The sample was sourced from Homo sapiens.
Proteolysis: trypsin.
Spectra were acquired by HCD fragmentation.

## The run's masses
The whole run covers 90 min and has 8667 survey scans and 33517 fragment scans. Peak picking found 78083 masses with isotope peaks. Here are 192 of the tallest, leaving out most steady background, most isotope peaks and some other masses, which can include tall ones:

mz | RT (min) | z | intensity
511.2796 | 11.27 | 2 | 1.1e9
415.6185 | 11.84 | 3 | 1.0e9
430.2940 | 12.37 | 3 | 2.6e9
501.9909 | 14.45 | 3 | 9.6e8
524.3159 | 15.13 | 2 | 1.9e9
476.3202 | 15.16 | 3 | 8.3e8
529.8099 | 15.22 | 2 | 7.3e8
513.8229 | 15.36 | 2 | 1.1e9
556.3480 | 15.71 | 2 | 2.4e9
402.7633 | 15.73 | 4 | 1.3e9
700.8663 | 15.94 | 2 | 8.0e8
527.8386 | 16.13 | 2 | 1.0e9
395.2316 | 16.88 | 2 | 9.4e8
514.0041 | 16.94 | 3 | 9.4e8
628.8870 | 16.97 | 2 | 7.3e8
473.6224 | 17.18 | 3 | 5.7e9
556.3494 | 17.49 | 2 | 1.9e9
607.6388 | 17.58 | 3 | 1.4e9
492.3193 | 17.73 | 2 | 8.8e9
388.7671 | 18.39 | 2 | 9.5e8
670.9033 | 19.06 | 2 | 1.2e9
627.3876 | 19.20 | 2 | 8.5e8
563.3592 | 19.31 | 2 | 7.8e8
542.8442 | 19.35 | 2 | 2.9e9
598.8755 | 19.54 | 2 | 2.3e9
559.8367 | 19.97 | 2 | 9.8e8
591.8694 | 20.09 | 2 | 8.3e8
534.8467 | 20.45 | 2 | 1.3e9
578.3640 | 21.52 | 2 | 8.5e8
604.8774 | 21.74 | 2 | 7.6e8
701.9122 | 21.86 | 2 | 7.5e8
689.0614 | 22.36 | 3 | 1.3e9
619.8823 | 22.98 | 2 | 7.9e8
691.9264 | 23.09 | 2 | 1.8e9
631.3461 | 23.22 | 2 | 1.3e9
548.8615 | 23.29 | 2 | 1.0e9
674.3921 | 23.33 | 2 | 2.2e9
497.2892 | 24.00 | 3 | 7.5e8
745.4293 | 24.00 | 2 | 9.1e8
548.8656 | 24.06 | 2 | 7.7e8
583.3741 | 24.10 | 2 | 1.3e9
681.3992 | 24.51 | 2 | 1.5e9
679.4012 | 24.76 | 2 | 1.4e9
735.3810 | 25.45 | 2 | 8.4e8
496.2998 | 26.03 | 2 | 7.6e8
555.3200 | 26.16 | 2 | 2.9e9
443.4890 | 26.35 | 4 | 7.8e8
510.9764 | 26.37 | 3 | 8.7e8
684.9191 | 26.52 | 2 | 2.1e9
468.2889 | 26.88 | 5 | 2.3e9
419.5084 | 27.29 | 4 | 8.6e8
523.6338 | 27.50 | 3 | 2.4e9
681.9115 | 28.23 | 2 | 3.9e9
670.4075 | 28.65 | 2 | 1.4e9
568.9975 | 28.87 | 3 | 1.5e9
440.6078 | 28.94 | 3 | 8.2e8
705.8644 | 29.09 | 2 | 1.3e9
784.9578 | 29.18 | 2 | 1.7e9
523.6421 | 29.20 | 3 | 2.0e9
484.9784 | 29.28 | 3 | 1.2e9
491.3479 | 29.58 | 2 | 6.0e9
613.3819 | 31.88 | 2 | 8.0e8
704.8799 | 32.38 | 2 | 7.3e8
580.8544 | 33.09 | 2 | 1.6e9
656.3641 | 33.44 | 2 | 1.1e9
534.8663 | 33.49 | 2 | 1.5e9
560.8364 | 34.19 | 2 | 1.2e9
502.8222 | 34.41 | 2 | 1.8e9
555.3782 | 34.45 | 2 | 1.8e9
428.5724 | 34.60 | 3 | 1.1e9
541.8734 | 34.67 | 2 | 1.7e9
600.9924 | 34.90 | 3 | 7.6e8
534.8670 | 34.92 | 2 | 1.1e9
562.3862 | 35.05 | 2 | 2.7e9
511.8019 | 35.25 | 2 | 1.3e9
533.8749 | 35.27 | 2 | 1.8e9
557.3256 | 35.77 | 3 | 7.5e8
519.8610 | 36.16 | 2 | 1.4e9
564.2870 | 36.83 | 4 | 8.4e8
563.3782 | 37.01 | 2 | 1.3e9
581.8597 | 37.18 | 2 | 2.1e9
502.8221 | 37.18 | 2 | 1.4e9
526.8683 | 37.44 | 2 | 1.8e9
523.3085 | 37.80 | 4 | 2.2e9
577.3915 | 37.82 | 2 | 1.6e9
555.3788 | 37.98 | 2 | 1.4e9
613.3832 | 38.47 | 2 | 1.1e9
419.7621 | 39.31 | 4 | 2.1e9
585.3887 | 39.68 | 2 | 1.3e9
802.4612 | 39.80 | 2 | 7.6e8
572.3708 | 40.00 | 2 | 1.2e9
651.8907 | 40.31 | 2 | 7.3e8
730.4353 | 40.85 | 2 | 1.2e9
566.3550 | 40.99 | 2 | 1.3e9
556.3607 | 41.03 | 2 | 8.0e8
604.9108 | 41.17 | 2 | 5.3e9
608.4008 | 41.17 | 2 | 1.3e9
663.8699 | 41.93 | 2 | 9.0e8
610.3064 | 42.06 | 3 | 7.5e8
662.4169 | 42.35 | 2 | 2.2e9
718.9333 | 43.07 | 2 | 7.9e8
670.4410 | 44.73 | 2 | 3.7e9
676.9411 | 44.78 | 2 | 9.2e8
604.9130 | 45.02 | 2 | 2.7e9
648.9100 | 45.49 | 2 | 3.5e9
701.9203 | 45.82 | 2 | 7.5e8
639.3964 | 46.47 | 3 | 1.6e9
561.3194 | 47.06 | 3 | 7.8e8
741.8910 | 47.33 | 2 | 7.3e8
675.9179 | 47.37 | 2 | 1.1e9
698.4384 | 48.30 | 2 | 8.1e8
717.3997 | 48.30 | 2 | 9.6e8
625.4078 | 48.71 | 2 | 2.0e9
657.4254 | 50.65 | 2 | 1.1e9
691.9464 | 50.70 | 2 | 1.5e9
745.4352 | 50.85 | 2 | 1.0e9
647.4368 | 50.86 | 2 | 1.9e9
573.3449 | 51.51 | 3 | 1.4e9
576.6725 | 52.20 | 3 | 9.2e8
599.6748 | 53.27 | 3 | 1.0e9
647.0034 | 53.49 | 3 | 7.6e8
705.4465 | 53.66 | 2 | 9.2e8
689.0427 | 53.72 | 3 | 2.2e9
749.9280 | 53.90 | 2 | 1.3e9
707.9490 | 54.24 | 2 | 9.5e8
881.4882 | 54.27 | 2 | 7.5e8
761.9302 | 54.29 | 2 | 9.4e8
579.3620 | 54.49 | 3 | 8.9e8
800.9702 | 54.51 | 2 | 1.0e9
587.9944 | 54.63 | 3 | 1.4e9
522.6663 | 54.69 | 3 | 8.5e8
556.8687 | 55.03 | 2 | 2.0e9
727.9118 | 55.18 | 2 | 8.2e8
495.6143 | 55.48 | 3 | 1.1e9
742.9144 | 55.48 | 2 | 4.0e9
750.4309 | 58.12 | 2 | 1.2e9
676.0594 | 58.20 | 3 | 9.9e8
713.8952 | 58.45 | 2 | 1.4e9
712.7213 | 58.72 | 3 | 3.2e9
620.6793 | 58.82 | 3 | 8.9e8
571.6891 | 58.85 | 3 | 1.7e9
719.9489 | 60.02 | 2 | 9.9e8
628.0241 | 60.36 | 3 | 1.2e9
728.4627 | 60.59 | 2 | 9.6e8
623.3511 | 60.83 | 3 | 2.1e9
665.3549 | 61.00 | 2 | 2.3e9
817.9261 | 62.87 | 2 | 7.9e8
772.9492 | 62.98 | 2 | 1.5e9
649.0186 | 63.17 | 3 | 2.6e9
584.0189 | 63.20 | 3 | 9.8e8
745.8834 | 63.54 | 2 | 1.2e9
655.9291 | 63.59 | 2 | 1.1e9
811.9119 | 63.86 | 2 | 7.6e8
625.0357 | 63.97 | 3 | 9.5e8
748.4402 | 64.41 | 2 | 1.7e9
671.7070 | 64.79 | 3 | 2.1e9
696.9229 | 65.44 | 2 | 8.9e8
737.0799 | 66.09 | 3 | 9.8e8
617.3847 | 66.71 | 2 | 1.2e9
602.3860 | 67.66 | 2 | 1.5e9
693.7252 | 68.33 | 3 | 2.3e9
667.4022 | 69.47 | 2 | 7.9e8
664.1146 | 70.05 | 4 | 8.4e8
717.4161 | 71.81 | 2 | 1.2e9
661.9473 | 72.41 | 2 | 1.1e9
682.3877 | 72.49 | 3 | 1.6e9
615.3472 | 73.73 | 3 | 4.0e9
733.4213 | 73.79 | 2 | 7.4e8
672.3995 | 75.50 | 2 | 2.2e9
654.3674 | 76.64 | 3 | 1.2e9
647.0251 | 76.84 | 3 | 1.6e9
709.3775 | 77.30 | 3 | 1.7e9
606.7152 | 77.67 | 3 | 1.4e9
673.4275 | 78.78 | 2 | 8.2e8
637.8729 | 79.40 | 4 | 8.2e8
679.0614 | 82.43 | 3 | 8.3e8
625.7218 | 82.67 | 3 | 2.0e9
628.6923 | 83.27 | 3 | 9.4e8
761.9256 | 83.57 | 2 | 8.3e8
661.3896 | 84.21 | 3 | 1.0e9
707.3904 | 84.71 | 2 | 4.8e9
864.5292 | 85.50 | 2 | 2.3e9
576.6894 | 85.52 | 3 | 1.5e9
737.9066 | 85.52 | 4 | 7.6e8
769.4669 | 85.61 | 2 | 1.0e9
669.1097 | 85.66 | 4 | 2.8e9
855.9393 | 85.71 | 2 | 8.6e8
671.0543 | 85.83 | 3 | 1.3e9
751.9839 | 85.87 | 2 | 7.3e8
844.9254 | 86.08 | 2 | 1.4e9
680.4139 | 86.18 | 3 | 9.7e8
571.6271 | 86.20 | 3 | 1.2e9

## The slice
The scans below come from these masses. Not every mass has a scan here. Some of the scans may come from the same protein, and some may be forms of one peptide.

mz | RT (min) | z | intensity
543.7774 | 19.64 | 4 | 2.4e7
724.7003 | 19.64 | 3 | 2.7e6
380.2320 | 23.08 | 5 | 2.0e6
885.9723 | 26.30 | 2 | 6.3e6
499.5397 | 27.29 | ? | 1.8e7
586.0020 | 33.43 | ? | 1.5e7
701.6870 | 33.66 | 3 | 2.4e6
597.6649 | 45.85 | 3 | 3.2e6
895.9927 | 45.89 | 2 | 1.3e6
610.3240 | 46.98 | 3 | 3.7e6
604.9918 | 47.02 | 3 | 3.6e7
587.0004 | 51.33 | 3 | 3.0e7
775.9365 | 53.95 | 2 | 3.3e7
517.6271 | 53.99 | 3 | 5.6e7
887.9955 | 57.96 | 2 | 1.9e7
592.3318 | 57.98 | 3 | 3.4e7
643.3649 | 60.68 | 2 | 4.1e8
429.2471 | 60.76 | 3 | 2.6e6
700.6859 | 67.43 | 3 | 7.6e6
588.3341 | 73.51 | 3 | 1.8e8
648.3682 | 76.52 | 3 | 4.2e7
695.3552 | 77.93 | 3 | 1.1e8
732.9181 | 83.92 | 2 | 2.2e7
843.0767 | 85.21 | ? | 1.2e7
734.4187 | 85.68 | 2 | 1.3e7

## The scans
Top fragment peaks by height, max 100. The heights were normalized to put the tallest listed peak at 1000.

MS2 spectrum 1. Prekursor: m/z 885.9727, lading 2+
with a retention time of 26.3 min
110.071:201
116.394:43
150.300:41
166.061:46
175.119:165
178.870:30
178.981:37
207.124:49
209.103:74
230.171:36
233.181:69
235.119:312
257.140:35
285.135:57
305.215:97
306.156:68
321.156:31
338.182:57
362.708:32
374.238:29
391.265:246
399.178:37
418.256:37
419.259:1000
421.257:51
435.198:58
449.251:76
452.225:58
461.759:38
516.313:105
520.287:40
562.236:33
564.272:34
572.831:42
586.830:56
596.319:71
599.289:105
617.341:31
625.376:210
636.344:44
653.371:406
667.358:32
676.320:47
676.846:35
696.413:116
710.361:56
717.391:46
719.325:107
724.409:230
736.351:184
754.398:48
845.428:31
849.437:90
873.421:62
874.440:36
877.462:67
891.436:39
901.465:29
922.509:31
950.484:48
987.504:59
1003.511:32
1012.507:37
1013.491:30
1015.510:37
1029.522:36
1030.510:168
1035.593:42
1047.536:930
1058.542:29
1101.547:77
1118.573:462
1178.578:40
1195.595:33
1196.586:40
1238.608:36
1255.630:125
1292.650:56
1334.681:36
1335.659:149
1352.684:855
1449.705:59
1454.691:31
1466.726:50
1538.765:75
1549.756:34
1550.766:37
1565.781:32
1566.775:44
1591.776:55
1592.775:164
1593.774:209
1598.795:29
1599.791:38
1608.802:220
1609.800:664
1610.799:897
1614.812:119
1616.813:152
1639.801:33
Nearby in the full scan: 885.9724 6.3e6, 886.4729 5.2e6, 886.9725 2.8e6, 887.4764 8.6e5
Ion assignments:
110.071 → imm(H)
175.119 → y1
207.124 → int. PH-CO
209.103 → int. HA
235.119 → int. PH
257.140 → int. HF-CO
285.135 → int. HF
305.215 → intact tag
306.156 → int. PHA
321.156 → y2-NH3
338.182 → y2
391.265 → a1
399.178 → int. HFN
419.259 → b1
435.198 → y3-NH3
449.251 → int. PTIH
452.225 → y3
461.759 → b6++
516.313 → b2
586.830 → b8++
596.319 → int. PTIHF
599.289 → y4
617.341 → int. PHAPTI
625.376 → a3
636.344 → b3-NH3
653.371 → b3
676.846 → y11++
696.413 → a4
710.361 → int. PTIHFN
717.391 → b10++
719.325 → y5-NH3
724.409 → b4
736.351 → y5
849.437 → y6
877.462 → precursor-NH3++
922.509 → b6
950.484 → y7
1029.522 → y8-H2O
1030.510 → y8-NH3
1035.593 → b7
1047.536 → y8
1101.547 → y9-NH3
1118.573 → y9
1238.608 → y10-NH3
1255.630 → y10
1334.681 → y11-H2O
1335.659 → y11-NH3
1352.684 → y11
Top candidate: (tmtpro)-NPHAPTIHFNYR
Posterior probability: 99%
Could also be: none found

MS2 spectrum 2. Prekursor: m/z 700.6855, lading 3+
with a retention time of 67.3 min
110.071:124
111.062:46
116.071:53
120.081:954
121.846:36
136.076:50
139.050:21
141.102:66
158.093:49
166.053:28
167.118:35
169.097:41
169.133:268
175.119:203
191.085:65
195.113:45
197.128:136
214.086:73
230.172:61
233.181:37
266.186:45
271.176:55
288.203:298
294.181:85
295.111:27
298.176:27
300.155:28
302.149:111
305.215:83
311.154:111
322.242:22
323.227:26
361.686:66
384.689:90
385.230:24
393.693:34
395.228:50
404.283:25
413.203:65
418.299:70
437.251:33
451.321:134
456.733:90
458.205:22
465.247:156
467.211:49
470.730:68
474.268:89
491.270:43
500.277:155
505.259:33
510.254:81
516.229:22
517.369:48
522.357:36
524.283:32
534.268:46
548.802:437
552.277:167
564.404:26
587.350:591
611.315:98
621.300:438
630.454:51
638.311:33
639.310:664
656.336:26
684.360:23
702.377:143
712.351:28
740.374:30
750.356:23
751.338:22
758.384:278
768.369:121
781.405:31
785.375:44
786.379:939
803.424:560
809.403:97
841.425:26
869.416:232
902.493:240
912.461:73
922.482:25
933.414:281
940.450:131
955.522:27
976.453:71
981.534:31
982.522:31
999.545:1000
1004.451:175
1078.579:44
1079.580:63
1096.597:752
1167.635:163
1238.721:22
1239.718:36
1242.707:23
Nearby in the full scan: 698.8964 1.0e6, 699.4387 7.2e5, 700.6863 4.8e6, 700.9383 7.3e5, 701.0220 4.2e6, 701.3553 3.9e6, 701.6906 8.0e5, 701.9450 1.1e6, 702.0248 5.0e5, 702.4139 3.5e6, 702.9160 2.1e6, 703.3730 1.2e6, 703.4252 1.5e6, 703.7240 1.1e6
Ion assignments:
120.081 → imm(F)
141.102 → int. AP-CO
158.093 → y1-NH3
167.118 → int. PP-CO
169.097 → int. AP
169.133 → int. PV-CO
175.119 → y1
195.113 → int. PP
197.128 → int. PV
271.176 → y2-NH3
288.203 → y2
294.181 → y5++
295.111 → int. FM(ox)
298.176 → int. PVT
300.155 → int. LGE
305.215 → intact tag
395.228 → int. PPVT
413.203 → int. PVTD
437.251 → a1
465.247 → b1
474.268 → y4
491.270 → y9-H2O++
500.277 → y9++
510.254 → int. PPVTD
524.283 → a2
534.268 → b2-H2O
548.802 → y10++
552.277 → b2
587.350 → y5
611.315 → a3
621.300 → b3-H2O
639.310 → b3
684.360 → y6-H2O
702.377 → y6
758.384 → a4
768.369 → b4-H2O
786.379 → b4
803.424 → y7
809.403 → y15-H2O++
869.416 → b5-CH4SO
902.493 → y8
933.414 → b5
940.450 → b6-CH4SO
976.453 → a6
981.534 → y9-H2O
982.522 → y9-NH3
999.545 → y9
1004.451 → b6
1078.579 → y10-H2O
1079.580 → y10-NH3
1096.597 → y10
1167.635 → y11
Top candidate: (tmtpro)-C(cam)SSFM(ox)APPVTDLGELR
Posterior probability: 99%
Could also be: none found

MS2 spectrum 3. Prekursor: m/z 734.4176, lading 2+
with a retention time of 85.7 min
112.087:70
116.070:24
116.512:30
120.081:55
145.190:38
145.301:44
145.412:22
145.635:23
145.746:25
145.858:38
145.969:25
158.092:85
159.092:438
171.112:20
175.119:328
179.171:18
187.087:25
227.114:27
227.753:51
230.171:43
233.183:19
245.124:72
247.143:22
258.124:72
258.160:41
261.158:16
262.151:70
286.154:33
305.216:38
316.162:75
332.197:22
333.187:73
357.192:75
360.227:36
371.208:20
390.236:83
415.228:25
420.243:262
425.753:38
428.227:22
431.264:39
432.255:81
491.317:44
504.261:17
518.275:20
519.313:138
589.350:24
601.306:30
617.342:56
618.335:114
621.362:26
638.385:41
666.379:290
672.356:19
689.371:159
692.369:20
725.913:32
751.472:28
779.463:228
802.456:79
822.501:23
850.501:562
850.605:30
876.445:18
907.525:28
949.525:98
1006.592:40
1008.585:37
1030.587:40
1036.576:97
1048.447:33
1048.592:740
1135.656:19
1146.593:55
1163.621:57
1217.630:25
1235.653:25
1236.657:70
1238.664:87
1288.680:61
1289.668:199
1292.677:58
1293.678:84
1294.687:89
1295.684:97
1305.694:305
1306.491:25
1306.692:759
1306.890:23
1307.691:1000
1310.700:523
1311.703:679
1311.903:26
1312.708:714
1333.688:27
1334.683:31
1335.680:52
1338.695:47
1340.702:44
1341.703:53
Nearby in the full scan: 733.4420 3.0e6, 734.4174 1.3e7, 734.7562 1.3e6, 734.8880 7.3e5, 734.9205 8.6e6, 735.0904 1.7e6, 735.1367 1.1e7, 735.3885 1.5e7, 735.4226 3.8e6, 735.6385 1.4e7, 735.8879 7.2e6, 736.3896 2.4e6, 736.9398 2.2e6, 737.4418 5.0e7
Ion assignments:
112.087 → imm(R-NH3)
120.081 → imm(F)
158.092 → y1-NH3
159.092 → imm(W)
175.119 → y1
245.124 → y2-NH3
262.151 → y2
305.216 → intact tag
316.162 → y3-NH3
332.197 → int. FLA
333.187 → y3
357.192 → int. AWV
360.227 → int. VFL
371.208 → int. LAW
415.228 → y4-NH3
420.243 → b1
428.227 → int. AWVA
431.264 → int. VFLA
432.255 → y4
491.317 → a2
518.275 → int. FLAW
519.313 → b2
601.306 → y5-NH3
618.335 → y5
638.385 → a3
666.379 → b3
689.371 → y6
725.913 → precursor-NH3++
751.472 → a4
779.463 → b4
802.456 → y7
822.501 → a5
850.501 → b5
949.525 → y8
1008.585 → a6
1030.587 → y9-H2O
1036.576 → b6
1048.592 → y9
1135.656 → b7
Top candidate: (tmtpro)-DVFLAWVASR
Posterior probability: 99%
Could also be: none found

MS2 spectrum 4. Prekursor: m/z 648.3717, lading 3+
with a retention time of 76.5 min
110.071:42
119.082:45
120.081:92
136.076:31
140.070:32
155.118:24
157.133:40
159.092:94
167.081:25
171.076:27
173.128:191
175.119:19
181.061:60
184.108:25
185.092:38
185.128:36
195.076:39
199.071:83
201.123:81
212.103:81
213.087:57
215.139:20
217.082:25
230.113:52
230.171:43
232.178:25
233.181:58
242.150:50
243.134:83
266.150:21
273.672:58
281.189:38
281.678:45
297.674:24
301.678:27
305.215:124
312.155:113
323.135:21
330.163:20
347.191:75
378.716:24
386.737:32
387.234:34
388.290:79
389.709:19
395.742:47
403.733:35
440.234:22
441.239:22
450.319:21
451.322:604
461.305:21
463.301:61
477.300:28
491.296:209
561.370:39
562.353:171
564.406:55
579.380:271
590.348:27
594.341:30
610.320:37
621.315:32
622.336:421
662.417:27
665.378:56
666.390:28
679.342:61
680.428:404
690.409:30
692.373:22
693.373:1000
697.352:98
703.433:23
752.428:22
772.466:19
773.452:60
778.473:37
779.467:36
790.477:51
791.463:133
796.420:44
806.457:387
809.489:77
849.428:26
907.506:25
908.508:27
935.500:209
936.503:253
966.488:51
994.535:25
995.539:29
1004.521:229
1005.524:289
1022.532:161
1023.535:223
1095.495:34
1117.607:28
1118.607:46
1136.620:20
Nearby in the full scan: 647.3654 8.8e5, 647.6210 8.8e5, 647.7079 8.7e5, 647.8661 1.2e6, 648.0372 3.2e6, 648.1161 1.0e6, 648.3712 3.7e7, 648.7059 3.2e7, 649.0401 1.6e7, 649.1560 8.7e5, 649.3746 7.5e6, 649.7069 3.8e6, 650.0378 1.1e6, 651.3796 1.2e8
Ion assignments:
157.133 → int. AL-CO
159.092 → imm(W)
173.128 → int. SL-CO
185.128 → int. AL
199.071 → int. ES-H2O
201.123 → int. SL
212.103 → int. QT-H2O
215.139 → int. LE-CO
217.082 → int. ES
230.113 → int. QT
242.150 → int. LQ
243.134 → int. LE
281.678 → y2-NH3++
305.215 → intact tag
395.742 → y4-H2O++
451.322 → y1
463.301 → a1
491.296 → b1
561.370 → y2-H2O
562.353 → y2-NH3
579.380 → y2
594.341 → a2
622.336 → b2
662.417 → y3-H2O
665.378 → a3
680.428 → y3
693.373 → b3
790.477 → y4-H2O
791.463 → y4-NH3
806.457 → b4
907.506 → a5
908.508 → a5 iso1
935.500 → b5
994.535 → a6
995.539 → a6 iso1
1004.521 → b6-H2O
1005.524 → b6-H2O iso1
1022.532 → b6
1117.607 → b7-H2O
Top candidate: (tmtpro)-WMALESLQTQK(tmtpro)
Posterior probability: 99%
Could also be: none found

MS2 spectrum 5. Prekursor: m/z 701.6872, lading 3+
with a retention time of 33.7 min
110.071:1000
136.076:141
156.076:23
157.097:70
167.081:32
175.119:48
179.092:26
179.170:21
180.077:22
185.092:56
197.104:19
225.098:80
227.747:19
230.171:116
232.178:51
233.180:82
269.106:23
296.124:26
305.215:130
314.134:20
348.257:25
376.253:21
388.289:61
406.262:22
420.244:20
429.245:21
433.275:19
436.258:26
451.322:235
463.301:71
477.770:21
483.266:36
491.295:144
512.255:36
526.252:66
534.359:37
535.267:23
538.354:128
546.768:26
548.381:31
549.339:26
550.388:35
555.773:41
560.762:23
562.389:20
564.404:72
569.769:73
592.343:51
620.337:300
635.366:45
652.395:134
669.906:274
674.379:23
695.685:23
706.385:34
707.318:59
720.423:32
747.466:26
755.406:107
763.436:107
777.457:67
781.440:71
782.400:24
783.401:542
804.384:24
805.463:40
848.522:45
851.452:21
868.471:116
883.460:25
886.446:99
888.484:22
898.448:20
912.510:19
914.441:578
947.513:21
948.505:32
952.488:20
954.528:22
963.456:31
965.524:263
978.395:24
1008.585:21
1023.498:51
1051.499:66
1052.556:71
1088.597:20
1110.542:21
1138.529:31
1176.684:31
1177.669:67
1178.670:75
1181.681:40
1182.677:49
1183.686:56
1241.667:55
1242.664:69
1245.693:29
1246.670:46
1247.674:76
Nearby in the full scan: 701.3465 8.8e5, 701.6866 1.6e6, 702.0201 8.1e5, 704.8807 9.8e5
Ion assignments:
110.071 → imm(H)
136.076 → imm(Y)
157.097 → int. SP-CO
167.081 → int. SP-H2O
185.092 → int. SP
197.104 → int. HS-CO
225.098 → int. HS
269.106 → int. MH
296.124 → int. PSE-H2O
305.215 → intact tag
314.134 → int. PSE
451.322 → y1
463.301 → a1
483.266 → y6++
491.295 → b1
526.252 → b5++
538.354 → y2
560.762 → b6-H2O++
569.769 → b6++
592.343 → a2
620.337 → b2
635.366 → y3-NH3
652.395 → y3
695.685 → precursor-H2O+++
755.406 → a3
781.440 → y4
783.401 → b3
851.452 → y5-NH3
868.471 → y5
886.446 → a4
914.441 → b4
947.513 → y6-H2O
948.505 → y6-NH3
965.524 → y6
1051.499 → b5
1052.556 → y7
1110.542 → a6
1138.529 → b6
Top candidate: (tmtpro)-WEYMHSPSENSK(tmtpro)
Posterior probability: 99%
Could also be: none found

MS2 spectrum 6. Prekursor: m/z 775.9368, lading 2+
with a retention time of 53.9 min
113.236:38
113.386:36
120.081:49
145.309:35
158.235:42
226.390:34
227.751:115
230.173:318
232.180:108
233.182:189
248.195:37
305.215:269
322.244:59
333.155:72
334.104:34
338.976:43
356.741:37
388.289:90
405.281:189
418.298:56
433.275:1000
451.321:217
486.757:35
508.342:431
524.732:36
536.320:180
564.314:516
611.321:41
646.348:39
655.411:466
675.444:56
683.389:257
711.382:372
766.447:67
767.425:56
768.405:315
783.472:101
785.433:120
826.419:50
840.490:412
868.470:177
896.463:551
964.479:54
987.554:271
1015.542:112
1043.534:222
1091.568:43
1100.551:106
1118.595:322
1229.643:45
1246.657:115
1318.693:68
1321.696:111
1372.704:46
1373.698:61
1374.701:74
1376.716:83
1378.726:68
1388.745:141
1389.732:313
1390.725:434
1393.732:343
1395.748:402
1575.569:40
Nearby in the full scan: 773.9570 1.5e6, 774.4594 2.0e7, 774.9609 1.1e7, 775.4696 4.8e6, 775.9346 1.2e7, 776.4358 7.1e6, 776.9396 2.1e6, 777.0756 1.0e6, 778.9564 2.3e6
Ion assignments:
120.081 → imm(F)
305.215 → intact tag
333.155 → int. FGQ
405.281 → a1
433.275 → b1
451.321 → y1
508.342 → y2
536.320 → a2
564.314 → b2
655.411 → y3
683.389 → a3
711.382 → b3
766.447 → y4-NH3
767.425 → precursor-NH3++
768.405 → b4
783.472 → y4
840.490 → y5
868.470 → a5
896.463 → b5
987.554 → y6
1015.542 → a6
1043.534 → b6
1100.551 → b7
1118.595 → y7
Top candidate: (tmtpro)-QMFGQFGK(tmtpro)
Posterior probability: 99%
Could also be: none found

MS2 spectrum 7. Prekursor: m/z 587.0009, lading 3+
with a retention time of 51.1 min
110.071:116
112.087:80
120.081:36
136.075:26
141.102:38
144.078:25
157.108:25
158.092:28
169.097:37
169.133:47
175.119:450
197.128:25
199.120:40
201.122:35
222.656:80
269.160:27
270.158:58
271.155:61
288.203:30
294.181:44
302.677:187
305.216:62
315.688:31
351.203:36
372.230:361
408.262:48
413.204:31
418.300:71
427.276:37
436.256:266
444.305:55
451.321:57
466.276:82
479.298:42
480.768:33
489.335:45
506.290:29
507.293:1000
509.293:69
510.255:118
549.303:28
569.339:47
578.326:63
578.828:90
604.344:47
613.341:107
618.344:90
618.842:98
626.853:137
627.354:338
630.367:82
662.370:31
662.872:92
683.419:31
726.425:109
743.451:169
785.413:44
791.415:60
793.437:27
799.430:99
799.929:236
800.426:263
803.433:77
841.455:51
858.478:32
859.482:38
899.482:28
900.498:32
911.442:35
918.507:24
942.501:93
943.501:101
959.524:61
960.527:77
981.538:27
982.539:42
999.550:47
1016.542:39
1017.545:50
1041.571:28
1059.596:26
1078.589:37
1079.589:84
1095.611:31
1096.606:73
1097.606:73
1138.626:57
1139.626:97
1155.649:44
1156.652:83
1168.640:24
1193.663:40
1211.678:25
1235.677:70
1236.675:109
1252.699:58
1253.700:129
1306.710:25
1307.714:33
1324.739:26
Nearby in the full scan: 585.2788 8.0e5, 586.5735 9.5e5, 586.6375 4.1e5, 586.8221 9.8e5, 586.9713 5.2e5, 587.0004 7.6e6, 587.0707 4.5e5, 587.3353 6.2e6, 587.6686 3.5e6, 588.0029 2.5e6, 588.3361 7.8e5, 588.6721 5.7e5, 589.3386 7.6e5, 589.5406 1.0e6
Ion assignments:
112.087 → imm(R-NH3)
141.102 → int. AP-CO
157.108 → y1-H2O
158.092 → y1-NH3
169.097 → int. AP
169.133 → int. PV-CO
175.119 → y1
197.128 → int. PV
201.122 → int. VT
222.656 → y3++
294.181 → int. PPV
305.216 → intact tag
315.688 → y5++
372.230 → y6++
408.262 → a1
413.204 → int. PVTD
427.276 → y3-NH3
436.256 → b1
444.305 → y3
479.298 → a2
507.293 → b2
510.255 → int. PPVTD
578.326 → y10++
578.828 → y10++ iso1
604.344 → b3
613.341 → y5-NH3
618.344 → y11-NH3++
618.842 → y11-NH3++ iso1
626.853 → y11++
630.367 → y5
662.370 → y12++
726.425 → y6-NH3
743.451 → y6
841.455 → y7-NH3
858.478 → y7
942.501 → y8-NH3
943.501 → y8-NH3 iso1
959.524 → y8
1016.542 → b7
1041.571 → y9-NH3
1138.626 → y10-NH3
1155.649 → y10
1168.640 → b9-H2O
1235.677 → y11-NH3
1252.699 → y11
1306.710 → y12-NH3
1307.714 → y12-NH3 iso1
Top candidate: (tmtpro)-MAPPVTDLGELRR
Posterior probability: 99%
Could also be: none found

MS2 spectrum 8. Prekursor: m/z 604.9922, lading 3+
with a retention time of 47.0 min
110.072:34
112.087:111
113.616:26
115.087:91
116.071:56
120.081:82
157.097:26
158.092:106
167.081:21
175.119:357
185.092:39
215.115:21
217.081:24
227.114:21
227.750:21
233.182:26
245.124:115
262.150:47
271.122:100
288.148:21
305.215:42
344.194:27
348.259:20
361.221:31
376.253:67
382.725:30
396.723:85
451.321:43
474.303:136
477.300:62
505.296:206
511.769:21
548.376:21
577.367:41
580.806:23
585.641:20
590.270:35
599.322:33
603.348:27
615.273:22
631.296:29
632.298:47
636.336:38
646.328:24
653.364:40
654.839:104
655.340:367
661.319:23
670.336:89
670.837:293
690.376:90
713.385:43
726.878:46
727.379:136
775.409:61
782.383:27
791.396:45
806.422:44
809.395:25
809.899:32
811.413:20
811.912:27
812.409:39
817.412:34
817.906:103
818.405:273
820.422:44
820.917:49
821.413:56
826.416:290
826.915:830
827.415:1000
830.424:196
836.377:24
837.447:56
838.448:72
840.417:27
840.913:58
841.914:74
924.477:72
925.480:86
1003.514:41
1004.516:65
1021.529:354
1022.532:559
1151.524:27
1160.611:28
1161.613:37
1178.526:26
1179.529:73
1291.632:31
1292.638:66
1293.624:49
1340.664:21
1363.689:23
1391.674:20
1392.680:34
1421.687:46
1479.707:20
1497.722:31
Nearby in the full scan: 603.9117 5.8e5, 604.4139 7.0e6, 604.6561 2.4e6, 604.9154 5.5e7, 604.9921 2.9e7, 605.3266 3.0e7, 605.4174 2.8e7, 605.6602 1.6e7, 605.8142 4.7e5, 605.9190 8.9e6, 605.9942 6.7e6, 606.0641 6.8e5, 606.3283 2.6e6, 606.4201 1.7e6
Ion assignments:
112.087 → imm(R-NH3)
120.081 → imm(F)
158.092 → y1-NH3
175.119 → y1
245.124 → y2-NH3
262.150 → y2
305.215 → intact tag
344.194 → y3-NH3
348.259 → a1
361.221 → y3
376.253 → b1
396.723 → b4++
474.303 → y4
477.300 → a2
505.296 → b2
580.806 → y10-NH3++
599.322 → precursor-NH3+++
603.348 → y5
636.336 → b3
646.328 → y11-NH3++
654.839 → y11++
661.319 → int. PSFSEL
670.336 → b9++
690.376 → y6
726.878 → b10++
775.409 → b4-NH3
811.413 → b12-NH3++
811.912 → b12-NH3++ iso1
812.409 → b12-NH3++ iso2
820.422 → y7-NH3
837.447 → y7
924.477 → y8
1003.514 → y9-H2O
1004.516 → y9-NH3
1021.529 → y9
1160.611 → y10-NH3
1161.613 → y10-NH3 iso1
1291.632 → y11-NH3
Top candidate: (tmtpro)-AEMRPSFSELVSR
Posterior probability: 99%
Could also be: none found

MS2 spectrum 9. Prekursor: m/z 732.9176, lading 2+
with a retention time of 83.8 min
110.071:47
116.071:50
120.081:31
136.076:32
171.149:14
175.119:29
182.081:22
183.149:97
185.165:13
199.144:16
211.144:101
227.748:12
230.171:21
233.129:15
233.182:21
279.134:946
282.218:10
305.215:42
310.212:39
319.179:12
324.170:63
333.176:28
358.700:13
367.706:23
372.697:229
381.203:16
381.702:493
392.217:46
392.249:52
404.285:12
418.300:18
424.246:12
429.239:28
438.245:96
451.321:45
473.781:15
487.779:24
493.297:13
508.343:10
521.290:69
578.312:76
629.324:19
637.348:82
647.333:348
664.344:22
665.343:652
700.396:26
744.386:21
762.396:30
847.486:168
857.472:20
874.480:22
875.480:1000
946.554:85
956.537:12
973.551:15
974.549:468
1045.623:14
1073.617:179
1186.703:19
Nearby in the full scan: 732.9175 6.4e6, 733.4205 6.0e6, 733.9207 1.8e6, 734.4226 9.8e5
Ion assignments:
136.076 → imm(Y)
171.149 → int. VV-CO
182.081 → y1
183.149 → int. PL-CO
199.144 → int. VV
211.144 → int. PL
279.134 → y2
305.215 → intact tag
310.212 → int. PLV
392.217 → y3
392.249 → b1
493.297 → a2
521.290 → b2
578.312 → b3
637.348 → a4
647.333 → b4-H2O
665.343 → b4
744.386 → b5-H2O
762.396 → b5
847.486 → a6
857.472 → b6-H2O
875.480 → b6
946.554 → a7
956.537 → b7-H2O
974.549 → b7
1045.623 → a8
1073.617 → b8
1186.703 → b9
Top candidate: (tmtpro)-SEGSPLVVLPY
Posterior probability: 99%
Could also be: none found

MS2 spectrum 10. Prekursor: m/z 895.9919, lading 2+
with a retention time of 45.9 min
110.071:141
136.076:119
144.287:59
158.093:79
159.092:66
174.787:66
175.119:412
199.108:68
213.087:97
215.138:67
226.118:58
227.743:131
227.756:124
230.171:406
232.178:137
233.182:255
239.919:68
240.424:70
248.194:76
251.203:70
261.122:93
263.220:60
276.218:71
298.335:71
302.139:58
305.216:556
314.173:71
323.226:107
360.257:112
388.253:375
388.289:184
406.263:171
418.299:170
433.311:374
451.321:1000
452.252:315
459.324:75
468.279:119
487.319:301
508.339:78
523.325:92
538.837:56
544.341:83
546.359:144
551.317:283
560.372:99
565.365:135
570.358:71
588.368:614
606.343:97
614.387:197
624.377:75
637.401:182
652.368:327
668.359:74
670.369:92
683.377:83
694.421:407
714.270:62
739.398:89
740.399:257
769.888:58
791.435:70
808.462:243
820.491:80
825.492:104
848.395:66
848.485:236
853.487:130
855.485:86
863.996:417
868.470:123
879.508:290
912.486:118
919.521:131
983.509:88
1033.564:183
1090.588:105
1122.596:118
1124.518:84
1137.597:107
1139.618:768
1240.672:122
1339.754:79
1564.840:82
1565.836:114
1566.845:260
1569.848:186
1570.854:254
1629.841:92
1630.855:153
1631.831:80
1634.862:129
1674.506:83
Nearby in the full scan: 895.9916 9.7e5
Ion assignments:
136.076 → imm(Y)
159.092 → imm(W)
305.216 → intact tag
433.311 → y1-H2O
451.321 → y1
452.252 → b1
487.319 → b2-CH4SO
523.325 → a2
551.317 → b2
588.368 → b3-CH4SO
624.377 → a3
637.401 → y2
652.368 → b3
670.369 → y9++
694.421 → y3
791.435 → y4-NH3
808.462 → y4
848.485 → b5-CH4SO
863.996 → precursor-CH4SO++
879.508 → y5
912.486 → b5
919.521 → b6-CH4SO
983.509 → b6
1033.564 → b7-CH4SO
1090.588 → b8-CH4SO
1122.596 → y7-NH3
1139.618 → y7
1240.672 → y8
1339.754 → y9
Top candidate: (tmtpro)-M(ox)VTPYANGWK(tmtpro)
Posterior probability: 99%
Could also be: none found

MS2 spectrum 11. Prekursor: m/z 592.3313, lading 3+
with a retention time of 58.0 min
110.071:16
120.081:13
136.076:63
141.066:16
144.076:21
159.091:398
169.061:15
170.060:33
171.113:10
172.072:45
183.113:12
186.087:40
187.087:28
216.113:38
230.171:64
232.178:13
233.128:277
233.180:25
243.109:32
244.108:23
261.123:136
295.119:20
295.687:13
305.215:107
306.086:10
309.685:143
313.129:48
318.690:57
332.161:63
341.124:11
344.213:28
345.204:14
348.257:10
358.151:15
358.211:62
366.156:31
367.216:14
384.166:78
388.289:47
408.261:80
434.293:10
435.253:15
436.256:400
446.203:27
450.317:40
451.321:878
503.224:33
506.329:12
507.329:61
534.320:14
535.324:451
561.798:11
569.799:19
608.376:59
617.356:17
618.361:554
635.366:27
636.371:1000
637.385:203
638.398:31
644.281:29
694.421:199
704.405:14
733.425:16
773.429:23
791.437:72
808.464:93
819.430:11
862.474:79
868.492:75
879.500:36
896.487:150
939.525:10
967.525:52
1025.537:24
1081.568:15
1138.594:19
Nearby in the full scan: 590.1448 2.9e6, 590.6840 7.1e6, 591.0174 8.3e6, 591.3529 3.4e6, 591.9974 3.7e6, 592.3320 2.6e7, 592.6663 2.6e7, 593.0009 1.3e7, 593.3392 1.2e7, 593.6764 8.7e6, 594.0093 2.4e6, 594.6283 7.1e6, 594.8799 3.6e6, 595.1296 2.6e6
Relative to scan 10, the neutral mass is about 16.00 Da lighter. Recurring here: scan 10's y1, y3, y4 and y5. Shifted by that mass: that scan's b1 to 436.256, b2 to 535.324, b3 to 636.371, b5 to 896.487, b6 to 967.525.
Ion assignments:
136.076 → imm(Y)
144.076 → int. NG-CO
159.091 → imm(W)
172.072 → int. NG
186.087 → int. AN
216.113 → int. GW-CO
233.128 → int. PY-CO
243.109 → int. ANG
244.108 → int. GW
261.123 → int. PY
305.215 → intact tag
332.161 → int. PYA
358.151 → int. NGW
408.261 → a1
434.293 → y1-NH3
436.256 → b1
446.203 → int. PYAN
451.321 → y1
503.224 → int. PYANG
507.329 → a2
535.324 → b2
561.798 → y7-NH3++
608.376 → a3
618.361 → b3-H2O
636.371 → b3
694.421 → y3
733.425 → b4
791.437 → y4-NH3
808.464 → y4
862.474 → y5-NH3
868.492 → a5
879.500 → y5
896.487 → b5
939.525 → a6
967.525 → b6
1025.537 → y6-NH3
1081.568 → b7
1138.594 → b8
Top candidate: (tmtpro)-MVTPYANGWK(tmtpro)
Posterior probability: 99%
Could also be: none found

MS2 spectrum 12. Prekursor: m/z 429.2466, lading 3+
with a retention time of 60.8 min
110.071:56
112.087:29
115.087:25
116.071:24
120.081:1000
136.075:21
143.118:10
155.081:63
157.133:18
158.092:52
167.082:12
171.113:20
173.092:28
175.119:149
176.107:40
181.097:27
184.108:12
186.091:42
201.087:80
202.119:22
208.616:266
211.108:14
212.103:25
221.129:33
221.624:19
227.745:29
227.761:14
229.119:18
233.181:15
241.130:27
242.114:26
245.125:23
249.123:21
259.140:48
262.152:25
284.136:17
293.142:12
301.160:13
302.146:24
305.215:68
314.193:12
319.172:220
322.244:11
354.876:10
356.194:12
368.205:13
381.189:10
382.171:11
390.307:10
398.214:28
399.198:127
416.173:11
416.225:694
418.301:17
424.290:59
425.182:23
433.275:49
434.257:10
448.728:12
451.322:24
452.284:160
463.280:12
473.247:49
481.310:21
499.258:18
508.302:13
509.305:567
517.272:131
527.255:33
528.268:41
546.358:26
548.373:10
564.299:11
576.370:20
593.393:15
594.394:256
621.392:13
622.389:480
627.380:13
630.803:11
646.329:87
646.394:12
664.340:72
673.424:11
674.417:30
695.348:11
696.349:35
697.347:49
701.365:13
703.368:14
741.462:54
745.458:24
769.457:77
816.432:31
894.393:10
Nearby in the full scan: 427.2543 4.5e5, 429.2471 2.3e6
Ion assignments:
112.087 → imm(R-NH3)
120.081 → imm(F)
143.118 → int. GL-CO
155.081 → int. PG
158.092 → y1-NH3
171.113 → int. GL
175.119 → y1
208.616 → y4++
221.129 → int. FT-CO
242.114 → int. PGS
245.125 → y2-NH3
249.123 → int. FT
259.140 → y5++
262.152 → y2
301.160 → y3-H2O
302.146 → y3-NH3
305.215 → intact tag
319.172 → y3
398.214 → y4-H2O
399.198 → y4-NH3
416.225 → y4
424.290 → a1
452.284 → b1
481.310 → a2
499.258 → y5-H2O
509.305 → b2
517.272 → y5
594.394 → a3
622.389 → b3
646.329 → y6-H2O
664.340 → y6
741.462 → a4
769.457 → b4
816.432 → y8-H2O
Top candidate: (tmtpro)-FGLFTPGSR
Posterior probability: 99%
Could also be: none found

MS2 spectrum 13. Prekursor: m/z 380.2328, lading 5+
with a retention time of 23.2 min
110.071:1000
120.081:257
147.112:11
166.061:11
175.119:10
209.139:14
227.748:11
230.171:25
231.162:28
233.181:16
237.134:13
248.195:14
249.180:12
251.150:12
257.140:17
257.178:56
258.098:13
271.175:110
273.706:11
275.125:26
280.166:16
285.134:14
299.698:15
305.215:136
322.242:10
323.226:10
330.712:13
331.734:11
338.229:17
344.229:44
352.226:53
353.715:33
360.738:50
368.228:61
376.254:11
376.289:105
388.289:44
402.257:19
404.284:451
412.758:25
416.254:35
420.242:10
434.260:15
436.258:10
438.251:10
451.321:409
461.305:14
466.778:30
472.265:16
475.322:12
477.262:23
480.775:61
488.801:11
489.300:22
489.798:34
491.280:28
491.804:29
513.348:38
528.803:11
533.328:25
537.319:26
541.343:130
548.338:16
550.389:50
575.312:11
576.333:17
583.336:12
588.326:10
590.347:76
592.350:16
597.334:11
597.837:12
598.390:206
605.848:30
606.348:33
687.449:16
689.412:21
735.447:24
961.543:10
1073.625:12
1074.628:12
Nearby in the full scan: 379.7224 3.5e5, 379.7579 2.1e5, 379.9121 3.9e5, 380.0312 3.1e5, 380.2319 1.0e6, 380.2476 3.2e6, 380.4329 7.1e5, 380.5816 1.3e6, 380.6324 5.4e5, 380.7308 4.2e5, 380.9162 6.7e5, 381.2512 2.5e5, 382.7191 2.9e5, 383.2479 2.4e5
Ion assignments:
110.071 → imm(H)
209.139 → int. HV-CO
231.162 → b1++
237.134 → int. HV
251.150 → int. LH
275.125 → int. HH
305.215 → intact tag
344.229 → y3++
352.226 → b3++
412.758 → y4++
416.254 → b4++
451.321 → y1
472.265 → b5-NH3++
480.775 → b5++
528.803 → b6-NH3++
537.319 → b6++
550.389 → y2
597.334 → b7-NH3++
597.837 → b7-NH3++ iso1
605.848 → b7++
606.348 → b7++ iso1
687.449 → y3
1073.625 → b6
1074.628 → b6 iso1
Top candidate: (tmtpro)-RLEQELHHVK(tmtpro)
Posterior probability: 99%
Could also be: none found

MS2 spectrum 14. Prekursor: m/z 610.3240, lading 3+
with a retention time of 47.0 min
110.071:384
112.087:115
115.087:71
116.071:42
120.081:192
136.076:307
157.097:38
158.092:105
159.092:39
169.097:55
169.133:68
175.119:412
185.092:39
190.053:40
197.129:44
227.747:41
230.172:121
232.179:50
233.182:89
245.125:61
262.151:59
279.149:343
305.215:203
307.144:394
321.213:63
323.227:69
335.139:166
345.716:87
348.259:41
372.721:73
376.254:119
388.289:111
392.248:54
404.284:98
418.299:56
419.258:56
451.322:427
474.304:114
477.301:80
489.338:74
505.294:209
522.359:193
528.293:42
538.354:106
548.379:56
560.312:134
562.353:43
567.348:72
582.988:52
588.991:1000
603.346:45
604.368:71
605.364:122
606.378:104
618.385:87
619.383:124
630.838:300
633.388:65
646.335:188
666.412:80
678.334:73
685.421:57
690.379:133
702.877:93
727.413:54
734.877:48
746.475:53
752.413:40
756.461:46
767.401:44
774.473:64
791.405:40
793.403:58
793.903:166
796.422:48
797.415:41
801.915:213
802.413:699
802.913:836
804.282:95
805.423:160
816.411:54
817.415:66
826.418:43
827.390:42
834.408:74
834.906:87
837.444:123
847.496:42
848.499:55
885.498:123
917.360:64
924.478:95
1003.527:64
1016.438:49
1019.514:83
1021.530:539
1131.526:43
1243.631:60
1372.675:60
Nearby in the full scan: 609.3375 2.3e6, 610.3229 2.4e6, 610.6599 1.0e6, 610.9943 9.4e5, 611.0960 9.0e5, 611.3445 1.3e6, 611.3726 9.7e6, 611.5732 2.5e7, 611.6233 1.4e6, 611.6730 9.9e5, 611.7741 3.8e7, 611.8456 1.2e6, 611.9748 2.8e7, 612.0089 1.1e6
Relative to scan 8, this peptide measures about 16.00 Da heavier. The peaks in common include scan 8's y1, y2, y4, y5, y6, y7, y8 and y9. Moved by the same mass, divided by the ion's charge: that scan's b9++ to 678.334, b10++ to 734.877.
Ion assignments:
112.087 → imm(R-NH3)
120.081 → imm(F)
158.092 → y1-NH3
175.119 → y1
245.125 → y2-NH3
262.151 → y2
305.215 → intact tag
348.259 → a1
376.254 → b1
474.304 → y4
477.301 → a2
505.294 → b2
588.991 → precursor-CH4SO+++
603.346 → y5
678.334 → b9++
690.379 → y6
734.877 → b10++
791.405 → b4-NH3
837.444 → y7
924.478 → y8
1003.527 → y9-H2O
1021.530 → y9
Top candidate: (tmtpro)-AEM(ox)RPSFSELVSR
Posterior probability: 99%
Could also be: none found

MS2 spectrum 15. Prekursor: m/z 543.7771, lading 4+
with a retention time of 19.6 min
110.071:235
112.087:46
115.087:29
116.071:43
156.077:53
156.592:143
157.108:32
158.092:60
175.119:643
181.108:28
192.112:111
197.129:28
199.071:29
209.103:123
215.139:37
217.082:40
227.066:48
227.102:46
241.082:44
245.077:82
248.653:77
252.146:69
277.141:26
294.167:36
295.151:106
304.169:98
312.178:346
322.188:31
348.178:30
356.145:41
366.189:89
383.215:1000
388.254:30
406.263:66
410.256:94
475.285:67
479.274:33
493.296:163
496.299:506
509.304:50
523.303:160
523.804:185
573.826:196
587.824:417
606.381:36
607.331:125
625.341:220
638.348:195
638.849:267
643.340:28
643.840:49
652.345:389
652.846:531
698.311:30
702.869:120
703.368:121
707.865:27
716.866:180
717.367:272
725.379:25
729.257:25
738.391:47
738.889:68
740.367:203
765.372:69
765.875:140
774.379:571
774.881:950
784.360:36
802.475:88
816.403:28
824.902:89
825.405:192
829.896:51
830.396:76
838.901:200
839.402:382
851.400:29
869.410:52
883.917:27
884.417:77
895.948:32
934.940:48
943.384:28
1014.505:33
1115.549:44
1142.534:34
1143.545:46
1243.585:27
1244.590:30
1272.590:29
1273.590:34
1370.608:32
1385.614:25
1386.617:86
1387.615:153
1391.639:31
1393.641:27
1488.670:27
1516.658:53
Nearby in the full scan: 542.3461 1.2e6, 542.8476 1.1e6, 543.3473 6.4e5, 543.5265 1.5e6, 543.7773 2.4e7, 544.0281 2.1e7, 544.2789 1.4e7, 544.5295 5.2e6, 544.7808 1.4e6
Ion assignments:
110.071 → imm(H)
112.087 → imm(R-NH3)
156.592 → y2++
157.108 → y1-H2O
158.092 → y1-NH3
175.119 → y1
181.108 → int. AH-CO
192.112 → y3++
209.103 → int. AH
217.082 → int. ED-CO
227.066 → int. ED-H2O
227.102 → int. PE
245.077 → int. ED
248.653 → y4++
294.167 → y2-H2O
295.151 → y2-NH3
304.169 → y5-H2O++
312.178 → y2
322.188 → int. LAH
356.145 → int. PEE
366.189 → y3-NH3
383.215 → y3
406.263 → b1
410.256 → b5++
475.285 → b2-H2O
479.274 → y4-NH3
493.296 → b2
496.299 → y4
523.303 → b7++
523.804 → b7++ iso1
587.824 → b8++
606.381 → b3
607.331 → y5-H2O
625.341 → y5
643.340 → b9-H2O++
652.345 → b9++
652.846 → b9++ iso1
707.865 → b10-H2O++
716.866 → b10++
717.367 → b10++ iso1
729.257 → int. PEEEED
740.367 → y6
765.372 → b11-H2O++
774.379 → b11++
774.881 → b11++ iso1
802.475 → b5-NH3
829.896 → b12-H2O++
830.396 → b12-H2O++ iso1
838.901 → b12++
839.402 → b12++ iso1
851.400 → y7-H2O
869.410 → y7
883.917 → y15++
Top candidate: (tmtpro)-TSLGRPEEEEDELAHR
Posterior probability: 99%
Could also be: none found

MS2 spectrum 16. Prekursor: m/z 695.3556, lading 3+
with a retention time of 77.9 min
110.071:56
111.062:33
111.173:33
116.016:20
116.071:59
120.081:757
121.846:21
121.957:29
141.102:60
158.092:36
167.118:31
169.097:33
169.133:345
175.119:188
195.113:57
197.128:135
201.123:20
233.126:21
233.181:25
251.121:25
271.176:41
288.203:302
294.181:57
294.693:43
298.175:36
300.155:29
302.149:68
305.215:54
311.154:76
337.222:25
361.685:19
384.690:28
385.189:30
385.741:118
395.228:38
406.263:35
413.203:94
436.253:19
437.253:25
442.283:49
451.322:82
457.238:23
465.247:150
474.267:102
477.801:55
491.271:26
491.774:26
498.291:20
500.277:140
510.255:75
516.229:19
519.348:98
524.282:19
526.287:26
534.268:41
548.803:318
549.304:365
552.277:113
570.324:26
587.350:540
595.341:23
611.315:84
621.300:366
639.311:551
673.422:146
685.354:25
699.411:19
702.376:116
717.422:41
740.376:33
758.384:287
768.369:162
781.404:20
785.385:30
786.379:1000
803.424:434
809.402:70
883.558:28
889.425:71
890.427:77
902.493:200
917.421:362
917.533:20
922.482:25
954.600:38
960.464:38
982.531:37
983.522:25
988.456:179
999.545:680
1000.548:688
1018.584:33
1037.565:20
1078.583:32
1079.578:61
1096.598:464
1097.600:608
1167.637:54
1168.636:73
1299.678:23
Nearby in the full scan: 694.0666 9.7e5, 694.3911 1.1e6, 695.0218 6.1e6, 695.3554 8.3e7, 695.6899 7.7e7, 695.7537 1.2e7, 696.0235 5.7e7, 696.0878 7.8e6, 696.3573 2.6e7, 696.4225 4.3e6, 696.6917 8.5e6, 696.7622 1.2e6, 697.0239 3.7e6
Against scan 2, the neutral mass is about 15.99 Da lighter. The peaks in common include that scan's y6, y7, y8, y9, y9++, y10, y10++ and y11. Moved by the same mass: scan 2's b5 to 917.421, b6 to 988.456.
Ion assignments:
120.081 → imm(F)
141.102 → int. AP-CO
158.092 → y1-NH3
167.118 → int. PP-CO
169.097 → int. AP
169.133 → int. PV-CO
175.119 → y1
195.113 → int. PP
197.128 → int. PV
201.123 → int. VT
271.176 → y2-NH3
288.203 → y2
294.181 → y5++
298.175 → int. PVT
300.155 → int. LGE
305.215 → intact tag
395.228 → int. PPVT
413.203 → int. PVTD
437.253 → a1
457.238 → y4-NH3
465.247 → b1
474.267 → y4
491.271 → y9-H2O++
491.774 → y9-H2O++ iso1
500.277 → y9++
510.255 → int. PPVTD
524.282 → a2
526.287 → int. PVTDL
534.268 → b2-H2O
548.803 → y10++
549.304 → y10++ iso1
552.277 → b2
570.324 → y5-NH3
587.350 → y5
611.315 → a3
621.300 → b3-H2O
639.311 → b3
685.354 → y6-NH3
702.376 → y6
758.384 → y14-NH3++
768.369 → b4-H2O
786.379 → b4
803.424 → y7
889.425 → a5
890.427 → a5 iso1
902.493 → y8
917.421 → b5
960.464 → a6
988.456 → b6
999.545 → y9
1000.548 → y9 iso1
1078.583 → y10-H2O
1079.578 → y10-NH3
1096.598 → y10
1097.600 → y10 iso1
1167.637 → y11
1168.636 → y11 iso1
Top candidate: (tmtpro)-C(cam)SSFMAPPVTDLGELR
Posterior probability: 99%
Could also be: none found
Looks chimeric with: (tmtpro)-TLPGPLALTSLEHK(tmtpro), 3+, precursor 695.76. Ions: y1 451.322, b2 519.348, b4 673.422, y3 717.422, b6 883.558, y5 917.533, b7 954.600, y6 1018.584

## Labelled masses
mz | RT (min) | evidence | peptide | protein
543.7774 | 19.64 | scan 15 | (tmtpro)-TSLGRPEEEEDELAHR | CPOX
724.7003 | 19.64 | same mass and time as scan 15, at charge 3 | (tmtpro)-TSLGRPEEEEDELAHR | CPOX
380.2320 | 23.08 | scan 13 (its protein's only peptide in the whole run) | (tmtpro)-RLEQELHHVK(tmtpro) | MIPOL1 (rests on one peptide)
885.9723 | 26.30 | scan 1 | (tmtpro)-NPHAPTIHFNYR | CPOX
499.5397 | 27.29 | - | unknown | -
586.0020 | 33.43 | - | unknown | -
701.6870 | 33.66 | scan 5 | (tmtpro)-WEYMHSPSENSK(tmtpro) | CPOX
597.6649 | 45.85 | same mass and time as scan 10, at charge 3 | (tmtpro)-M(ox)VTPYANGWK(tmtpro) | RBFOX2
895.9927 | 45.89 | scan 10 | (tmtpro)-M(ox)VTPYANGWK(tmtpro) | RBFOX2
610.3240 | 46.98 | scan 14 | (tmtpro)-AEM(ox)RPSFSELVSR | MET
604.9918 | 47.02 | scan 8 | (tmtpro)-AEMRPSFSELVSR | MET
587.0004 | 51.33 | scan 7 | (tmtpro)-MAPPVTDLGELRR | CPOX
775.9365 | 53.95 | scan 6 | (tmtpro)-QMFGQFGK(tmtpro) | RBFOX2 (or a close relative)
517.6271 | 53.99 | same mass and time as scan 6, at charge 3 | (tmtpro)-QMFGQFGK(tmtpro) | RBFOX2 (or a close relative)
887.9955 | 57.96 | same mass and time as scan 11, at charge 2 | (tmtpro)-MVTPYANGWK(tmtpro) | RBFOX2
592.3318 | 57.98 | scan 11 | (tmtpro)-MVTPYANGWK(tmtpro) | RBFOX2
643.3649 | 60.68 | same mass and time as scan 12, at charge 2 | (tmtpro)-FGLFTPGSR | CPOX
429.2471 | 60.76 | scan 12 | (tmtpro)-FGLFTPGSR | CPOX
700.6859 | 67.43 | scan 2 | (tmtpro)-C(cam)SSFM(ox)APPVTDLGELR | CPOX
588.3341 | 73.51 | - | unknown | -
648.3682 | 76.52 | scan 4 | (tmtpro)-WMALESLQTQK(tmtpro) | MET
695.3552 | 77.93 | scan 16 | (tmtpro)-C(cam)SSFMAPPVTDLGELR | CPOX
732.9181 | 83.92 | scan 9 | (tmtpro)-SEGSPLVVLPY | MET
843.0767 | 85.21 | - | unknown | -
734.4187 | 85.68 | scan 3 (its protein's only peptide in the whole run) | (tmtpro)-DVFLAWVASR | TOX4 (rests on one peptide)

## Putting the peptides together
- Scans 1, 2, 5, 7, 12, 15 and 16: 6 peptides of Oxygen-dependent coproporphyrinogen-III oxidase, mitochondrial (CPOX, P36551). These scans cover residues 111-143, 251-262, 405-413 and 427-438 of its 454 residues.
- Scans 4, 8, 9 and 14: 3 peptides of Hepatocyte growth factor receptor (MET, P08581). These scans cover residues 1149-1159, 1249-1259 and 1324-1336 of its 1390 residues.
- Scans 6, 10 and 11: 2 peptides of RNA binding protein fox-1 homolog 2 (RBFOX2, O43251). These scans cover residues 139-146 and 205-214 of its 390 residues. 1 of the peptides could also come from a close relative.